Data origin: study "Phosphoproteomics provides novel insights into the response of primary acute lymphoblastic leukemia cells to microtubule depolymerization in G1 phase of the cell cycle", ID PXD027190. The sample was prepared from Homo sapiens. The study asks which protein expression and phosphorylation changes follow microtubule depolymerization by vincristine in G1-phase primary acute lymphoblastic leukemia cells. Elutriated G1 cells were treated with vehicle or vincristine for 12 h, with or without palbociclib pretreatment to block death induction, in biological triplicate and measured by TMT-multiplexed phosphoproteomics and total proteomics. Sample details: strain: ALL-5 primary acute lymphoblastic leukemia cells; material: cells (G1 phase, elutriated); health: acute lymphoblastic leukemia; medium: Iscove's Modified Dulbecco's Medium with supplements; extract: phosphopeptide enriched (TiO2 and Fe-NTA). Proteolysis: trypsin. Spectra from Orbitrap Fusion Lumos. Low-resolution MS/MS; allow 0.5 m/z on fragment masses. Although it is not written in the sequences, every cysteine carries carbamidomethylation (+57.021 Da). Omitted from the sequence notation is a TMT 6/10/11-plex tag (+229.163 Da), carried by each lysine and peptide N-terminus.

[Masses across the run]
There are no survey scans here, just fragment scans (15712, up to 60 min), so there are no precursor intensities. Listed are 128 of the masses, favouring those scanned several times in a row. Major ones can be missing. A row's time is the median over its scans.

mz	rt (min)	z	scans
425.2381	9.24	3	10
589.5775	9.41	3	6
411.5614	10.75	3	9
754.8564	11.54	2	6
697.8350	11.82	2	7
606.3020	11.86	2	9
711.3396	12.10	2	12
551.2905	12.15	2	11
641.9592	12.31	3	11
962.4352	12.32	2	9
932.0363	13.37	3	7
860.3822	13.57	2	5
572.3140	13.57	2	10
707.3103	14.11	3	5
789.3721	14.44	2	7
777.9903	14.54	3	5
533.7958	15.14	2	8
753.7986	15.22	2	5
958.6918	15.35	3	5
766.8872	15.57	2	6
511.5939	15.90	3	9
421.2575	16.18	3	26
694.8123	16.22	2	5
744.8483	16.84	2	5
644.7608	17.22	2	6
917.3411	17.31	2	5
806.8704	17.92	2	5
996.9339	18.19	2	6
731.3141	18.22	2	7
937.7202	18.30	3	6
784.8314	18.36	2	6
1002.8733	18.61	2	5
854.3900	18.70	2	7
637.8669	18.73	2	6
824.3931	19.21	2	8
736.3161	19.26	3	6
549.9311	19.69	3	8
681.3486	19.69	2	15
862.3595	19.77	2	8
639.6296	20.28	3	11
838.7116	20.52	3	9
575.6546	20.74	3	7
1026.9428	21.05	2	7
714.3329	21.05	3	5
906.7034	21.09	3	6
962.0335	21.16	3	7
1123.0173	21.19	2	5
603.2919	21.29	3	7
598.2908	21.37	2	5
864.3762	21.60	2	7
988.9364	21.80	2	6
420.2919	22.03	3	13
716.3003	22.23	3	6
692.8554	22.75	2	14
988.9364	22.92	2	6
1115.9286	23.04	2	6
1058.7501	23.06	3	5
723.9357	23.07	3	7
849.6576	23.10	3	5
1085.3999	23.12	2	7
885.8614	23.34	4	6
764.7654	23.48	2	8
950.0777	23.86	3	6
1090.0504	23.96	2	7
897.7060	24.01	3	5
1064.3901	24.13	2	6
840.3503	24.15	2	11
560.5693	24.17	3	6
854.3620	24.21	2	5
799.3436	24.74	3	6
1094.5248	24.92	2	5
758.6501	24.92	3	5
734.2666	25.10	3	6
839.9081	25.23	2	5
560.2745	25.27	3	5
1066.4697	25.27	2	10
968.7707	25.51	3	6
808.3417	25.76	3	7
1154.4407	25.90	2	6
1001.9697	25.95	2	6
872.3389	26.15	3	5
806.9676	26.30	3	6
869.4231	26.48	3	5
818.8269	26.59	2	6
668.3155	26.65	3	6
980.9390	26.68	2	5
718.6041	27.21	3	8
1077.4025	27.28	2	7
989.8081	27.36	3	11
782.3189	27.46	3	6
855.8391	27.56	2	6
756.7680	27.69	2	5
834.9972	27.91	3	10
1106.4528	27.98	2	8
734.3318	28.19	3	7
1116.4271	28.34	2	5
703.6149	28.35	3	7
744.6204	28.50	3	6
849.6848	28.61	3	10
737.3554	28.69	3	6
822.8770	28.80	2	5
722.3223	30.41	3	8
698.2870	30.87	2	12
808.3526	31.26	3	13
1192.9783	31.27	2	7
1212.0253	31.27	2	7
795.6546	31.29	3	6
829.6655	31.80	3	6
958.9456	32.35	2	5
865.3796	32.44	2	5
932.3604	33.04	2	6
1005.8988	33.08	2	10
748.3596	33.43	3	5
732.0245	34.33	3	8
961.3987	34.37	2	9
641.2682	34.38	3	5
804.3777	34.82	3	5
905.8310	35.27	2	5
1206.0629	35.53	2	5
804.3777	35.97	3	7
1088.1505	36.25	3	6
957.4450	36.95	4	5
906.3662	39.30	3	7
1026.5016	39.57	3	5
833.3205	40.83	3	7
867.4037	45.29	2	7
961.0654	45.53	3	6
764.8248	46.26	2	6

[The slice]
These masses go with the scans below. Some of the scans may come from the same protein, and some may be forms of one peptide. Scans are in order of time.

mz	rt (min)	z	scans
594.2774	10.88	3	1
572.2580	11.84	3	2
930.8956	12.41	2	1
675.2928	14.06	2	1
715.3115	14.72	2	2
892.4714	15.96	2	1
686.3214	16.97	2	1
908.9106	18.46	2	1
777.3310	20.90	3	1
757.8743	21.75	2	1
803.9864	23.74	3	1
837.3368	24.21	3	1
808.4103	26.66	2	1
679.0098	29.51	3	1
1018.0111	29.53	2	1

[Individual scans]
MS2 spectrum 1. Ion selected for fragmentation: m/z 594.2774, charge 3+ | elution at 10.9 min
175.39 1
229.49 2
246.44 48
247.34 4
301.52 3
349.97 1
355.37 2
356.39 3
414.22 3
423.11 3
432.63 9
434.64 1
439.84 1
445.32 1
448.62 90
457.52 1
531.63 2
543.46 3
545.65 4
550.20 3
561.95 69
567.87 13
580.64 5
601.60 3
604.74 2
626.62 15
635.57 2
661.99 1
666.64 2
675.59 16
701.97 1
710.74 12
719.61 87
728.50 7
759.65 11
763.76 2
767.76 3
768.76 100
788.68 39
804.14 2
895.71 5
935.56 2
Hits:
1. AGSRPQS(+79.97)PSGDADAR	highly likely, 90%
2. AGSRPQSPS(+79.97)GDADAR	less likely, 5%
Protein: Kelch repeat and BTB domain-containing protein 11 (KBTBD11, O94819)
Peak labels for the first candidate: {"b_13(2+)": 768.76, "b_7-H3PO4(2+)": 448.62, "b_13-H3PO4(2+)": 719.61, "p-H3PO4(3+)": 561.95, "y_2": 246.44, "y_8": 788.68, "b_11(2+)": 675.59, "b_11-H3PO4(2+)": 626.62, "b_12(2+)": 710.74, "b_13-H2O(2+)": 759.65, "y_4": 432.63, "b_9-H2O(2+)": 580.64, "b_7-H3PO4": 895.71, "b_4": 601.60, "y_2-NH3": 229.49, "y_6": 604.74}

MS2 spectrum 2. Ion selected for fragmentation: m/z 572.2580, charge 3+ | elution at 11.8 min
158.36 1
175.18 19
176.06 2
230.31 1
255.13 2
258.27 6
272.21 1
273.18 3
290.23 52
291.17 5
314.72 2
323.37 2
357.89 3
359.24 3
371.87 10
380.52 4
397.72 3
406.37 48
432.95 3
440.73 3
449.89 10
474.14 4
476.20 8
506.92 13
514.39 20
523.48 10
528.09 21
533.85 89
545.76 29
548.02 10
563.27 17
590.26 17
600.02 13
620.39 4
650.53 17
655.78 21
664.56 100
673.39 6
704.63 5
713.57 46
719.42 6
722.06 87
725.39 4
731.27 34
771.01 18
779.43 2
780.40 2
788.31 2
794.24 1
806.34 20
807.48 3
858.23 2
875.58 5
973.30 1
Hits:
1. ERLNS(+79.97)SENGEDR	highly likely, 85%
2. ERLNSS(+79.97)ENGEDR	less likely, 10%
Protein: Arginine/serine-rich coiled-coil protein 2 (RSRC2, Q7L4I2)
Peak labels for the first candidate: {"b_10-H3PO4(2+)": 664.56, "b_11-H3PO4(2+)": 722.06, "y_2": 290.23, "b_5-H3PO4(2+)": 406.37, "b_10(2+)": 713.57, "b_7-H3PO4(2+)": 514.39, "y_7": 806.34, "y_1": 175.18, "b_11(2+)": 771.01, "y_5": 590.26, "b_7(2+)": 563.27, "b_9-H3PO4(2+)": 600.02, "b_4(2+)": 371.87, "b_6-H3PO4(2+)": 449.89, "y_4": 476.20, "y_6": 719.42, "b_2(2+)": 258.27, "b_8(2+)": 620.39, "b_4-NH3": 725.39, "y_2-NH3": 273.18, "y_7+i": 807.48, "b_1": 359.24, "b_3(2+)": 314.72, "y_8": 973.30}

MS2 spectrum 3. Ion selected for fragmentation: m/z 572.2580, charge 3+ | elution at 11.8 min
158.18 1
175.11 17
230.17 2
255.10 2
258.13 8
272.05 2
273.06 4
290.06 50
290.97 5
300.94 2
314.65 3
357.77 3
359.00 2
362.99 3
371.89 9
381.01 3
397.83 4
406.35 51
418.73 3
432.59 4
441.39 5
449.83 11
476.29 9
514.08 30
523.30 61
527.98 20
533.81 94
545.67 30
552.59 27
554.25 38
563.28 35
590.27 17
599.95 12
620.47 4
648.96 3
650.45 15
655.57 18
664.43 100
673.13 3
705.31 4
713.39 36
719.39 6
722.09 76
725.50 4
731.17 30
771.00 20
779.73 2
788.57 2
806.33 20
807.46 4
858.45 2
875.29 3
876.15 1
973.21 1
Same precursor as scan 2 and at about the same time. Recurring here: scan 2's b_10(2+), b_11(2+), y_1, y_2, y_4, y_5, y_6 and y_7.
Hits:
1. ERLNS(+79.97)SENGEDR	highly likely, 90%
2. ERLNSS(+79.97)ENGEDR	less likely, 10%
Protein: Arginine/serine-rich coiled-coil protein 2 (RSRC2, Q7L4I2)
Peak labels for the first candidate: {"b_10-H3PO4(2+)": 664.43, "b_11-H3PO4(2+)": 722.09, "b_5-H3PO4(2+)": 406.35, "y_2": 290.06, "b_7-H2O(2+)": 554.25, "b_10(2+)": 713.39, "b_7(2+)": 563.28, "b_11(2+)": 771.00, "y_7": 806.33, "y_1": 175.11, "y_5": 590.27, "b_9-H3PO4(2+)": 599.95, "b_6-H3PO4(2+)": 449.83, "y_4": 476.29, "b_4(2+)": 371.89, "b_2(2+)": 258.13, "y_6": 719.39, "b_4-NH3": 725.50, "y_2-NH3": 273.06, "b_8(2+)": 620.47, "y_7+i": 807.46, "b_3(2+)": 314.65, "y_8-H3PO4": 875.29, "b_9(2+)": 648.96, "y_8-H3PO4+i": 876.15}

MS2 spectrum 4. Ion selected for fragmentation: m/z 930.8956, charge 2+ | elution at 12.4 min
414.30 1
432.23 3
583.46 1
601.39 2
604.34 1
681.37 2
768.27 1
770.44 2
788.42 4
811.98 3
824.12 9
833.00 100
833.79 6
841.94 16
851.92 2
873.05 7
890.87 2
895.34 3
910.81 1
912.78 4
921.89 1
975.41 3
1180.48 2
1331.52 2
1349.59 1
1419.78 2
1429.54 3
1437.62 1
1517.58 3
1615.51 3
Relative to scan 1, this peptide measures about 79.97 Da heavier. Recurring here: that scan's y_4, y_6 and y_8. Shifted by that mass: scan 1's b_4 to 681.37.
Hits:
1. AGS(+79.97)RPQS(+79.97)PSGDADAR	more likely than not, 80%
2. AGS(+79.97)RPQSPS(+79.97)GDADAR	less likely, 5%
Protein: Kelch repeat and BTB domain-containing protein 11 (KBTBD11, O94819)
Peak labels for the first candidate: {"y_8": 788.42, "b_13-H3PO4": 1517.58, "y_4": 432.23, "b_7-H3PO4": 975.41, "b_11": 1429.54, "b_13": 1615.51, "b_4": 681.37, "b_11-H3PO4": 1331.52, "y_6": 604.34, "b_4-H3PO4": 583.46}

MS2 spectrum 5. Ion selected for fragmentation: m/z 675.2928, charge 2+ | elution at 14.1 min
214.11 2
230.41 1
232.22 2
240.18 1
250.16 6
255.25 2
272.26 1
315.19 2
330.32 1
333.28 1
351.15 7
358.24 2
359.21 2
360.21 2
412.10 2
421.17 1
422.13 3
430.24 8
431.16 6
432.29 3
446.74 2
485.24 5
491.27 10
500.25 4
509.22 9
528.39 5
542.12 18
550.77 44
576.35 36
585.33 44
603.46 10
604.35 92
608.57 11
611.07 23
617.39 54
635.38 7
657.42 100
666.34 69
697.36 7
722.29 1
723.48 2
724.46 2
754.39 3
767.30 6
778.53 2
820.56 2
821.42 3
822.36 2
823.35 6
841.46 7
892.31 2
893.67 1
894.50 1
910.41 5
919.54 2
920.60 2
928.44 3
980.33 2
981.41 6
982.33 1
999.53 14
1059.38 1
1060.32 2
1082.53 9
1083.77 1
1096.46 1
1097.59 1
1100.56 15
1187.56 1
Hits:
1. SS(+79.97)VNGSSATSSG	more likely than not, 75%
2. S(+79.97)SVNGSSATSSG	less likely, 25%
Protein: Polycomb complex protein BMI-1 (BMI1, P35226)
Peak labels for the first candidate: {"p-H2O(2+)": 666.34, "b_9": 1100.56, "b_8": 999.53, "y_6-H2O": 491.27, "b_9-H2O": 1082.53, "y_6": 509.22, "b_6": 841.46, "y_4": 351.15, "y_8-H2O": 635.38, "b_4": 697.36, "y_9": 767.30, "b_6-H2O": 823.35, "b_8-H2O": 981.41, "y_3": 250.16, "b_3-H3PO4": 485.24, "b_7-H2O": 910.41, "b_5": 754.39, "y_5": 422.13, "b_7": 928.44, "b_10": 1187.56, "b_8-H2O+i": 982.33}

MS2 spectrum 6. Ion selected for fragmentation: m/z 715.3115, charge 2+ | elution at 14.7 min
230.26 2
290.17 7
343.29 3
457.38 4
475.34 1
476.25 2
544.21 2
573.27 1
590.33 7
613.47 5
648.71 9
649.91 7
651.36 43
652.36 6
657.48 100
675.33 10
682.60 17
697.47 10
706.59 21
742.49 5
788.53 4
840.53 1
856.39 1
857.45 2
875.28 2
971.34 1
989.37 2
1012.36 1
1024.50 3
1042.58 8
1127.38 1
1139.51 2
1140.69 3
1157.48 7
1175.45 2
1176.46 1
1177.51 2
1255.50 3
Compared with scan 2, the neutral mass is about 285.14 Da lighter. The peaks in common include that scan's y_2, y_4 and y_5.
Hits:
1. LNSS(+79.97)ENGEDR	highly likely, 85%
2. LNS(+79.97)SENGEDR	less likely, 10%
Protein: Arginine/serine-rich coiled-coil protein 2 (RSRC2, Q7L4I2)
Peak labels for the first candidate: {"p-H2O(2+)": 706.59, "b_8-H3PO4": 1042.58, "y_5": 590.33, "y_2": 290.17, "b_9-H3PO4": 1157.48, "b_4-H3PO4": 613.47, "b_5-H3PO4": 742.49, "b_2": 457.38, "y_7-H3PO4": 788.53, "b_8": 1140.69, "b_1": 343.29, "b_9": 1255.50, "y_9-H3PO4": 989.37, "y_4": 476.25, "y_8-H3PO4": 875.28, "y_5-NH3": 573.27, "b_6-H3PO4": 856.39}

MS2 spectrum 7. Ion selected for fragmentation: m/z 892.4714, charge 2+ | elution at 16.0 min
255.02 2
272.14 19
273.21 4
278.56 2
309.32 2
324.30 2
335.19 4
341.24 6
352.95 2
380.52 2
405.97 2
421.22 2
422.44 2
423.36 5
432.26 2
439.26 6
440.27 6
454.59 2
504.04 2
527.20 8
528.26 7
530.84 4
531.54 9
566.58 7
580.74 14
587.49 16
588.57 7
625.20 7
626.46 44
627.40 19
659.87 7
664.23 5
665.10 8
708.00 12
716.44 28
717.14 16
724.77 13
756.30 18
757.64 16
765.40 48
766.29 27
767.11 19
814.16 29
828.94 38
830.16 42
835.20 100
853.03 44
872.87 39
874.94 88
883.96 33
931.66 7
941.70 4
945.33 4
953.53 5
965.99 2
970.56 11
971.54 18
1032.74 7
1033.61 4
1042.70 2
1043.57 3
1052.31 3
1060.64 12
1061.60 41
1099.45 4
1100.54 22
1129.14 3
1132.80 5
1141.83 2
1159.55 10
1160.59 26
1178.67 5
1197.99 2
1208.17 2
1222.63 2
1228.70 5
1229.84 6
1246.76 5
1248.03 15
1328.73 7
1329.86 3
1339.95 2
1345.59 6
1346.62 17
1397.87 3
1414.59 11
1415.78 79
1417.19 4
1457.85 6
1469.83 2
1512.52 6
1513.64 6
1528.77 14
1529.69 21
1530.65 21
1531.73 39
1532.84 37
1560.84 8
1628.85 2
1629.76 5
Hits:
1. KEQSEVSVS(+79.97)PR	almost certain, 99%
Protein: Arginine/serine-rich coiled-coil protein 2 (RSRC2, Q7L4I2)
Peak labels: {"y_7": 853.03, "y_6-H3PO4": 626.46, "b_2": 716.44, "y_2": 272.14, "y_6-H3PO4+i": 627.40, "b_1": 587.49, "b_5": 1060.64, "b_9-H3PO4(2+)": 708.00, "y_9-H3PO4": 970.56, "b_9-H3PO4": 1414.59, "b_6": 1159.55, "y_5-H3PO4": 527.20, "b_8-NH3": 1328.73, "y_5": 625.20, "b_4": 931.66, "b_1+i": 588.57, "y_3": 439.26, "y_3-H3PO4": 341.24, "b_8": 1345.59, "b_7": 1246.76, "b_7-H2O": 1228.70, "y_10-H3PO4": 1099.45, "b_8-NH3+i": 1329.86, "b_5-NH3": 1043.57, "b_5-H2O": 1042.70, "y_3-H2O": 421.22}

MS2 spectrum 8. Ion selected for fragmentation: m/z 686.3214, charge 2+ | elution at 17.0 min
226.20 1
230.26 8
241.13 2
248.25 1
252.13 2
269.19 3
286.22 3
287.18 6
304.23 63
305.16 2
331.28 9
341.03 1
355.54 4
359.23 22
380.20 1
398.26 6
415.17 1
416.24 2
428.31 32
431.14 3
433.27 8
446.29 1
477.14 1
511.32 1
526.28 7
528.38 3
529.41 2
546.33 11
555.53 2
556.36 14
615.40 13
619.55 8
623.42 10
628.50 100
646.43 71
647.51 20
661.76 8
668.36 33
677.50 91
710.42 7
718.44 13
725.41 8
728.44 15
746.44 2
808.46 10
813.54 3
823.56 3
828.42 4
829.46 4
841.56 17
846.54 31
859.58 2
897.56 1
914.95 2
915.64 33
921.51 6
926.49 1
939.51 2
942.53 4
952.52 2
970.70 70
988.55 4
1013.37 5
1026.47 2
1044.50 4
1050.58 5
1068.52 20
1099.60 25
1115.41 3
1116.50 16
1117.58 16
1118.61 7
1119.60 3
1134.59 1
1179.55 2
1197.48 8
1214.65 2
Hits:
1. ES(+79.97)QATLEER	almost certain, 99%
Protein: Protein O-GlcNAcase (OGA, O60502)
Peak labels: {"p-H2O(2+)": 677.50, "b_7-H3PO4": 970.70, "y_2": 304.23, "y_8-H3PO4": 915.64, "b_2-H3PO4": 428.31, "y_7": 846.54, "b_8-H3PO4": 1099.60, "b_1": 359.23, "b_7": 1068.52, "b_6-H3PO4": 841.56, "b_5-H3PO4": 728.44, "b_3-H3PO4": 556.36, "y_6": 718.44, "y_4": 546.33, "b_5-H2O": 808.46, "a_1": 331.28, "y_3": 433.27, "b_4": 725.41, "b_8": 1197.48, "b_2": 526.28, "y_2-NH3": 287.18, "b_6-H2O": 921.51, "b_7-H2O": 1050.58, "y_8": 1013.37, "y_7-H2O": 828.42, "y_2-H2O": 286.22, "y_4-H2O": 528.38, "b_6": 939.51, "b_8-H2O": 1179.55}

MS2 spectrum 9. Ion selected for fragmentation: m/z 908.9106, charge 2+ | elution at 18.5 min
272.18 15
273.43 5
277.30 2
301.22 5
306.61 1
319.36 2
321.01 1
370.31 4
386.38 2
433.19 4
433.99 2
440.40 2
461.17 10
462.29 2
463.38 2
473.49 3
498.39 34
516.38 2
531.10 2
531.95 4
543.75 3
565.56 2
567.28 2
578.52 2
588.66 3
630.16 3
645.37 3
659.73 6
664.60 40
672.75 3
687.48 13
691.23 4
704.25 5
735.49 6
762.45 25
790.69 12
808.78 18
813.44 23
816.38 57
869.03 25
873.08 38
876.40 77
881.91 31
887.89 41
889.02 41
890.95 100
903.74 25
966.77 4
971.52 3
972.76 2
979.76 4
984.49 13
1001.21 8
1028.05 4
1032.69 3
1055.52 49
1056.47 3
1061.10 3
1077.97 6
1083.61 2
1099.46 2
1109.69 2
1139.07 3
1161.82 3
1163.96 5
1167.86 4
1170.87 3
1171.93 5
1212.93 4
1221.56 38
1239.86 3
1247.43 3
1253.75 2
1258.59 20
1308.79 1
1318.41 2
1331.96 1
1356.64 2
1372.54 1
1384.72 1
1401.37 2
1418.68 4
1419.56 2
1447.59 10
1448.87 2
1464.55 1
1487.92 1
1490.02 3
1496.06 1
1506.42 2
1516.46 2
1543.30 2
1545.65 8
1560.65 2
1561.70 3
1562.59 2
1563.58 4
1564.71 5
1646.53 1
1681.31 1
Hits:
1. ACPEEPAAPS(+79.97)PEPR	almost certain, 99%
Protein: Kelch repeat and BTB domain-containing protein 11 (KBTBD11, O94819)
Peak labels: {"b_5": 816.38, "b_8": 1055.52, "b_10-H3PO4": 1221.56, "y_4": 498.39, "y_6": 762.45, "y_12-H3PO4": 1258.59, "y_2": 272.18, "b_4": 687.48, "b_7": 984.49, "b_2": 461.17, "b_12-H3PO4": 1447.59, "b_12": 1545.65, "y_7-H3PO4": 735.49, "b_1": 301.22, "a_2": 433.19, "y_13-H3PO4": 1418.68, "b_8+i": 1056.47, "b_2+i": 462.29, "y_13-H3PO4+i": 1419.56, "y_5-H3PO4": 567.28}

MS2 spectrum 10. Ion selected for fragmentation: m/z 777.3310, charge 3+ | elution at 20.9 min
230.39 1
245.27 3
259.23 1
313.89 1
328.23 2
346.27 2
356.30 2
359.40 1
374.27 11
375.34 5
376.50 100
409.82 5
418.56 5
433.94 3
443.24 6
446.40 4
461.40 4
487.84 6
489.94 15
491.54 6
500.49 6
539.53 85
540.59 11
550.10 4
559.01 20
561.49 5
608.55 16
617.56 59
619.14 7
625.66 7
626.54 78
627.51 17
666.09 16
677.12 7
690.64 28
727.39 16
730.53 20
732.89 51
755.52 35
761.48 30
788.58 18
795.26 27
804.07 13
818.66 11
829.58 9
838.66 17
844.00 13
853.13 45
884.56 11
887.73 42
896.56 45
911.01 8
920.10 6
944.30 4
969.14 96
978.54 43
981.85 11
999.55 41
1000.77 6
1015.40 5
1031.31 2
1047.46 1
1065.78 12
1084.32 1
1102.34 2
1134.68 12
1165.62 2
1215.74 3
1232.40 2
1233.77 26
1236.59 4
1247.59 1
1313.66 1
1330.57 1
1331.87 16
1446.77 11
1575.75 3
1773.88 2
Hits:
1. SEDEAGCSS(+79.97)VDEESYK	more likely than not, 70%
2. SEDEAGCS(+79.97)SVDEESYK	less likely, 25%
Protein: Arginine/serine-rich coiled-coil protein 2 (RSRC2, Q7L4I2)
Peak labels for the first candidate: {"y_1": 376.50, "b_15-H2O(2+)": 969.14, "y_2": 539.53, "y_3": 626.54, "b_13(2+)": 853.13, "b_14(2+)": 896.56, "b_7": 978.54, "b_14-H2O(2+)": 887.73, "y_6": 999.55, "y_4": 755.52, "b_5": 761.48, "b_4": 690.64, "b_10-H3PO4": 1233.77, "b_12(2+)": 788.58, "y_3+i": 627.51, "y_3-H2O": 608.55, "b_7(2+)": 489.94, "b_13-H3PO4(2+)": 804.07, "b_13-H2O(2+)": 844.00, "b_9-H3PO4": 1134.68, "b_8": 1065.78, "y_5": 884.56, "b_11": 1446.77, "b_6": 818.66, "y_2+i": 540.59, "y_9(2+)": 677.12, "y_6(2+)": 500.49, "b_6(2+)": 409.82, "b_3": 561.49, "y_7(2+)": 550.10, "b_2": 446.40, "b_12": 1575.75, "b_14-H2O": 1773.88}

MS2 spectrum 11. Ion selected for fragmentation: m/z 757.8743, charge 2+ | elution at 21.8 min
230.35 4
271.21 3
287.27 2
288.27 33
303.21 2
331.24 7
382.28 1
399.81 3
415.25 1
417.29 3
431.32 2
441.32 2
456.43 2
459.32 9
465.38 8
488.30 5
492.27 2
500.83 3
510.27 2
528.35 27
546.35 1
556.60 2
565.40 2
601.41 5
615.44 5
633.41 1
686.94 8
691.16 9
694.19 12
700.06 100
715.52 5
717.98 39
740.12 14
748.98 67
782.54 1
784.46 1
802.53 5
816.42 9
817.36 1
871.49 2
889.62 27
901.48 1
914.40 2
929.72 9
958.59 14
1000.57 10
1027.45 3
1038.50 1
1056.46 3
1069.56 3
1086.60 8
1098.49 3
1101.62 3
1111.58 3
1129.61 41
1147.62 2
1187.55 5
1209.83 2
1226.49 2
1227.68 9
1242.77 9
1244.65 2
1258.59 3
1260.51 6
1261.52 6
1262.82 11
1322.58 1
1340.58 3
Hits:
1. TQSS(+79.97)SNLAELR	about even, 55%
2. TQSSS(+79.97)NLAELR	less likely, 25%
3. TQS(+79.97)SSNLAELR	less likely, 15%
Protein: Phosphatidylinositol 3-kinase regulatory subunit alpha (PIK3R1, P27986)
Peak labels for the first candidate: {"p-H2O(2+)": 748.98, "b_9-H3PO4": 1129.61, "y_2": 288.27, "b_3-H2O": 528.35, "y_9-H3PO4": 958.59, "b_8-H3PO4": 1000.57, "b_7-H3PO4": 929.72, "b_9": 1227.68, "b_10-H3PO4": 1242.77, "b_6-H3PO4": 816.42, "b_2": 459.32, "y_10-H3PO4": 1086.60, "b_1": 331.24, "y_7": 802.53, "b_4-H3PO4": 615.44, "y_6": 715.52, "y_4": 488.30, "y_5": 601.41, "b_8": 1098.49, "y_2-NH3": 271.21, "b_10": 1340.58, "y_3": 417.29, "b_7": 1027.45, "y_9": 1056.46, "y_8-H3PO4": 871.49, "b_2-H2O": 441.32, "a_1": 303.21, "a_2": 431.32, "b_6": 914.40, "b_6-H3PO4+i": 817.36}

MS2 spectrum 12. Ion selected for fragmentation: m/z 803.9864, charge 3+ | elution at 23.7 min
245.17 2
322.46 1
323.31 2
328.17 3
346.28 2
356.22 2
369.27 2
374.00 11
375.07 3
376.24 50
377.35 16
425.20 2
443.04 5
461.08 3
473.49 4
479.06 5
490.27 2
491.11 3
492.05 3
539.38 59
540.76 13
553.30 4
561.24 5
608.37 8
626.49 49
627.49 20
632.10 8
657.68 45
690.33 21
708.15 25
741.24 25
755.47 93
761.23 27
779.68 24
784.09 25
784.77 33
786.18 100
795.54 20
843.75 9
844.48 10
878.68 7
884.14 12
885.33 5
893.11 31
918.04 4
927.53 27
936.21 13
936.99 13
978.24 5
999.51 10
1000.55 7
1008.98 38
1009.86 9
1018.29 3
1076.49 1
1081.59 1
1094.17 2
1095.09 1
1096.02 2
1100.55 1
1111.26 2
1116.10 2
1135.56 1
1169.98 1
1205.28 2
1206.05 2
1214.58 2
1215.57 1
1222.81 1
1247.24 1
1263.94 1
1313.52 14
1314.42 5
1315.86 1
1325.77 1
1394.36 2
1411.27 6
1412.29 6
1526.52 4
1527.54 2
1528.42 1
Hits:
1. SEDEAGCS(+79.97)S(+79.97)VDEESYK	almost certain, 99%
Protein: Arginine/serine-rich coiled-coil protein 2 (RSRC2, Q7L4I2)
Peak labels: {"y_4": 755.47, "y_2": 539.38, "y_1": 376.24, "y_3": 626.49, "b_10-H3PO4(2+)": 657.68, "b_15-H2O(2+)": 1008.98, "b_13(2+)": 893.11, "b_14-H2O(2+)": 927.53, "b_5": 761.23, "y_9-H2O(2+) or y_9-NH3(2+)": 708.15, "b_12-H3PO4(2+)": 779.68, "b_4": 690.33, "y_3+i": 627.49, "y_1+i": 377.35, "b_10-H3PO4": 1313.52, "b_14(2+)": 936.21, "b_13-H2O(2+) or y_5": 884.14, "y_6": 999.51, "b_13-H3PO4(2+)": 843.75, "y_6+i": 1000.55, "b_3": 561.24, "b_10-H3PO4+i": 1314.42, "b_7": 978.24, "y_5(2+)": 443.04, "b_11": 1526.52, "b_11+i": 1527.54, "b_9-H3PO4": 1214.58, "b_9-H3PO4+i": 1215.57}

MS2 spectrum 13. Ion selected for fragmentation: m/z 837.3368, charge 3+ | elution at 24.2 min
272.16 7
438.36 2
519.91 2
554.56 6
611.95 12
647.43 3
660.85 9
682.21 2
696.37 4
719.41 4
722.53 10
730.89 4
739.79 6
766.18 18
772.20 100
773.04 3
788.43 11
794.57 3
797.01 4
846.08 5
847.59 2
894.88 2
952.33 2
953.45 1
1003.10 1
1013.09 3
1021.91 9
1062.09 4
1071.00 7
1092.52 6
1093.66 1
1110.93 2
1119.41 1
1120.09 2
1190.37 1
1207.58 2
Hits:
1. LSSSDRYS(+79.97)DAS(+79.97)DDSFSEPR	highly likely, 95%
Protein: CTP synthase 2 (CTPS2, Q9NRF8)
Peak labels: {"b_9-H3PO4(2+)": 611.95, "b_12-H3PO4(2+)": 788.43, "y_6": 722.53, "b_9(2+)": 660.85, "b_17-H3PO4(2+)": 1071.00, "y_2": 272.16, "b_8-H3PO4(2+)": 554.56, "y_10-H3PO4": 1092.52, "b_13-H3PO4(2+)": 846.08, "b_11-H3PO4(2+)": 730.89, "b_5": 719.41, "b_10(2+)": 696.37, "b_10-H3PO4(2+)": 647.43, "b_7(2+)": 519.91, "b_6(2+)": 438.36, "y_8": 952.33, "y_11-H3PO4": 1207.58, "y_10": 1190.37, "y_8+i": 953.45, "y_10-H3PO4+i": 1093.66}

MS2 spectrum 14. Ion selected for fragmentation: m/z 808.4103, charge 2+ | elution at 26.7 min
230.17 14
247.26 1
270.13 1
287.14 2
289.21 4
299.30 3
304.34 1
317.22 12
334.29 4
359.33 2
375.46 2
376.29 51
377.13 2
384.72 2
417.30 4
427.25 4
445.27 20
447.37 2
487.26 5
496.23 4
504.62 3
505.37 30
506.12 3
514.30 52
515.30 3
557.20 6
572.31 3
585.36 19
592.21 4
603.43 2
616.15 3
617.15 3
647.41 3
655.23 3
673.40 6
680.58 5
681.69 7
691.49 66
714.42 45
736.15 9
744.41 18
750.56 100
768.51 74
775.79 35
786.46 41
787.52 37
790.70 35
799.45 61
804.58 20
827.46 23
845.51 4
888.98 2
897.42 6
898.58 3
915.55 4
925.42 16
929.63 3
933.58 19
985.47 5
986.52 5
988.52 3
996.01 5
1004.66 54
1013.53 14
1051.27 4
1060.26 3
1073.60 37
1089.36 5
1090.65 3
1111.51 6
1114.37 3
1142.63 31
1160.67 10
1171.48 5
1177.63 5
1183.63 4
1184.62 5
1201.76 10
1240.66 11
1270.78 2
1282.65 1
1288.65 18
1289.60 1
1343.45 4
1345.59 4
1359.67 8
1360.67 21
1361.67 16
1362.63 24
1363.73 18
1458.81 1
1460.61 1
Hits:
1. SQS(+79.97)AEIWEK	almost certain, 99%
Protein: Arginine/serine-rich coiled-coil protein 2 (RSRC2, Q7L4I2)
Peak labels: {"y_3": 691.49, "p-H2O(2+)": 799.45, "y_6": 1004.66, "b_3-H3PO4": 514.30, "y_1": 376.29, "b_5-H3PO4": 714.42, "y_7-H3PO4": 1073.60, "b_8-H3PO4": 1142.63, "y_2": 505.37, "b_6-H3PO4": 827.46, "y_4": 804.58, "b_2": 445.27, "b_4-H3PO4": 585.36, "y_5": 933.58, "b_6": 925.42, "b_7-H3PO4": 1013.53, "b_1": 317.22, "b_8": 1240.66, "y_8-H3PO4": 1201.76, "y_3-H2O": 673.40, "b_7": 1111.51, "y_6-H2O": 986.52, "y_2-H2O": 487.26, "a_2": 417.30, "y_5-H2O": 915.55, "b_2-H2O": 427.25, "a_1": 289.21, "b_3-H3PO4+i": 515.30, "y_1+i": 377.13, "y_1-NH3": 359.33, "y_8-NH3": 1282.65}

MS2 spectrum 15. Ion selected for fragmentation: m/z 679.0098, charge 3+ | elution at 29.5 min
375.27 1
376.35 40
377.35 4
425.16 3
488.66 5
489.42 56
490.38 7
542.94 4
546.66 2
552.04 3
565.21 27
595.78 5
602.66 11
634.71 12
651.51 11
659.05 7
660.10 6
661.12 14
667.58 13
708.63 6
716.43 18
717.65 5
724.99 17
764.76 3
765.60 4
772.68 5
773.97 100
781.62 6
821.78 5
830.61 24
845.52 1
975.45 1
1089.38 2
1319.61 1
Hits:
1. FSAAS(+79.97)SDNTENLIK	about even, 45%
2. FS(+79.97)AASSDNTENLIK	less likely, 25%
3. FSAASS(+79.97)DNTENLIK	less likely, 25%
Protein: Phosphatidylinositol 3-kinase regulatory subunit alpha (PIK3R1, P27986)
Peak labels for the first candidate: {"b_12(2+)": 773.97, "y_2": 489.42, "y_1": 376.35, "b_13(2+)": 830.61, "y_4": 716.43, "b_12-H3PO4(2+)": 724.99, "y_3": 602.66, "b_10-H2O(2+)": 651.51, "y_2+i": 490.38, "b_13-H3PO4(2+)": 781.62, "b_9(2+)": 595.78, "b_1": 377.35, "b_10": 1319.61, "y_5": 845.52, "b_7": 975.45}

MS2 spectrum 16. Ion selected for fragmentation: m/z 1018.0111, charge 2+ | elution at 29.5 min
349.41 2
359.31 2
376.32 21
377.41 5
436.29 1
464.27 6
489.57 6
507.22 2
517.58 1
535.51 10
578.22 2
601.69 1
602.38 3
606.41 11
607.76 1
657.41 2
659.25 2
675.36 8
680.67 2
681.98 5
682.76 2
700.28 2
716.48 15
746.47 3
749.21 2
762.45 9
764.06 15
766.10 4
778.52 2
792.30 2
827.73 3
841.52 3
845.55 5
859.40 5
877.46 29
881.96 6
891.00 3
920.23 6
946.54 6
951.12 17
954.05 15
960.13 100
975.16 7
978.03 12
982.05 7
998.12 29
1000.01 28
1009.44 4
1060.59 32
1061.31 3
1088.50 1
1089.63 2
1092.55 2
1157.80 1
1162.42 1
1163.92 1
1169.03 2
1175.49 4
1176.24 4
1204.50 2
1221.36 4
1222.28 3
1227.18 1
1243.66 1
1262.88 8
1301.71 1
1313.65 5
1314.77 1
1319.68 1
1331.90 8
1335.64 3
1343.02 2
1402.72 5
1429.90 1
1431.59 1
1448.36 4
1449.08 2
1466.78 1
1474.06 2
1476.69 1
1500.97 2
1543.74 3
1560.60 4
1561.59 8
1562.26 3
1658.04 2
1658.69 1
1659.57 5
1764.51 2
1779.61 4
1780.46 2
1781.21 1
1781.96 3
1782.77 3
Hits:
1. FSAAS(+79.97)SDNTENLIK	more likely than not, 75%
2. FSAASS(+79.97)DNTENLIK	less likely, 25%
Protein: Phosphatidylinositol 3-kinase regulatory subunit alpha (PIK3R1, P27986)
Peak labels for the first candidate: {"y_7": 1060.59, "b_7-H3PO4": 877.46, "y_1": 376.32, "y_4": 716.48, "b_4": 606.41, "b_3": 535.51, "b_6-H3PO4": 762.45, "b_13-H3PO4": 1561.59, "b_5-H3PO4": 675.36, "y_10-H3PO4": 1331.90, "y_9": 1262.88, "y_2": 489.57, "b_2": 464.27, "y_6": 946.54, "y_5": 845.55, "b_13": 1659.57, "y_11-H3PO4": 1402.72, "y_3": 602.38, "b_11-H3PO4": 1335.64, "a_1": 349.41, "b_9-H3PO4": 1092.55, "a_3": 507.22}

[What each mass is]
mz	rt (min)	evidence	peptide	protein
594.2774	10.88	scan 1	AGSRPQS(+79.97)PSGDADAR (site uncertain)	KBTBD11
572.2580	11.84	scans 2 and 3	ERLNS(+79.97)SENGEDR (site uncertain)	RSRC2
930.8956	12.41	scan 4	AGS(+79.97)RPQS(+79.97)PSGDADAR (site uncertain)	KBTBD11
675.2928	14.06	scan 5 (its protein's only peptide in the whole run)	SS(+79.97)VNGSSATSSG (site uncertain)	BMI1 (rests on one peptide)
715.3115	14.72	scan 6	LNSS(+79.97)ENGEDR (site uncertain)	RSRC2
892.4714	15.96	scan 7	KEQSEVSVS(+79.97)PR	RSRC2
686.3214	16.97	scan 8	ES(+79.97)QATLEER	OGA
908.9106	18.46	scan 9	ACPEEPAAPS(+79.97)PEPR	KBTBD11
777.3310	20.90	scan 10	SEDEAGCSS(+79.97)VDEESYK (site uncertain)	RSRC2
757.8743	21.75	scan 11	TQSS(+79.97)SNLAELR (site uncertain)	PIK3R1
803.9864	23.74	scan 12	SEDEAGCS(+79.97)S(+79.97)VDEESYK	RSRC2
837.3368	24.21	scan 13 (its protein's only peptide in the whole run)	LSSSDRYS(+79.97)DAS(+79.97)DDSFSEPR	CTPS2 (rests on one peptide)
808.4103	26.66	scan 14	SQS(+79.97)AEIWEK	RSRC2
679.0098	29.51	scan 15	FSAAS(+79.97)SDNTENLIK (site uncertain)	PIK3R1
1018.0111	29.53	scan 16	FSAAS(+79.97)SDNTENLIK (site uncertain)	PIK3R1

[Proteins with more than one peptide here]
- Scans 1, 4 and 9: 2 peptides of Kelch repeat and BTB domain-containing protein 11 (KBTBD11, O94819). These scans cover residues 98-111 and 308-322 of its 623 residues.
- Scans 2, 3, 6, 7, 10, 12 and 14: 5 peptides of Arginine/serine-rich coiled-coil protein 2 (RSRC2, Q7L4I2). These scans cover residues 24-34, 100-111, 348-356 and 376-391 of its 434 residues.
- Scans 11, 15 and 16: 2 peptides of Phosphatidylinositol 3-kinase regulatory subunit alpha (PIK3R1, P27986). These scans cover residues 152-162 and 275-288 of its 724 residues.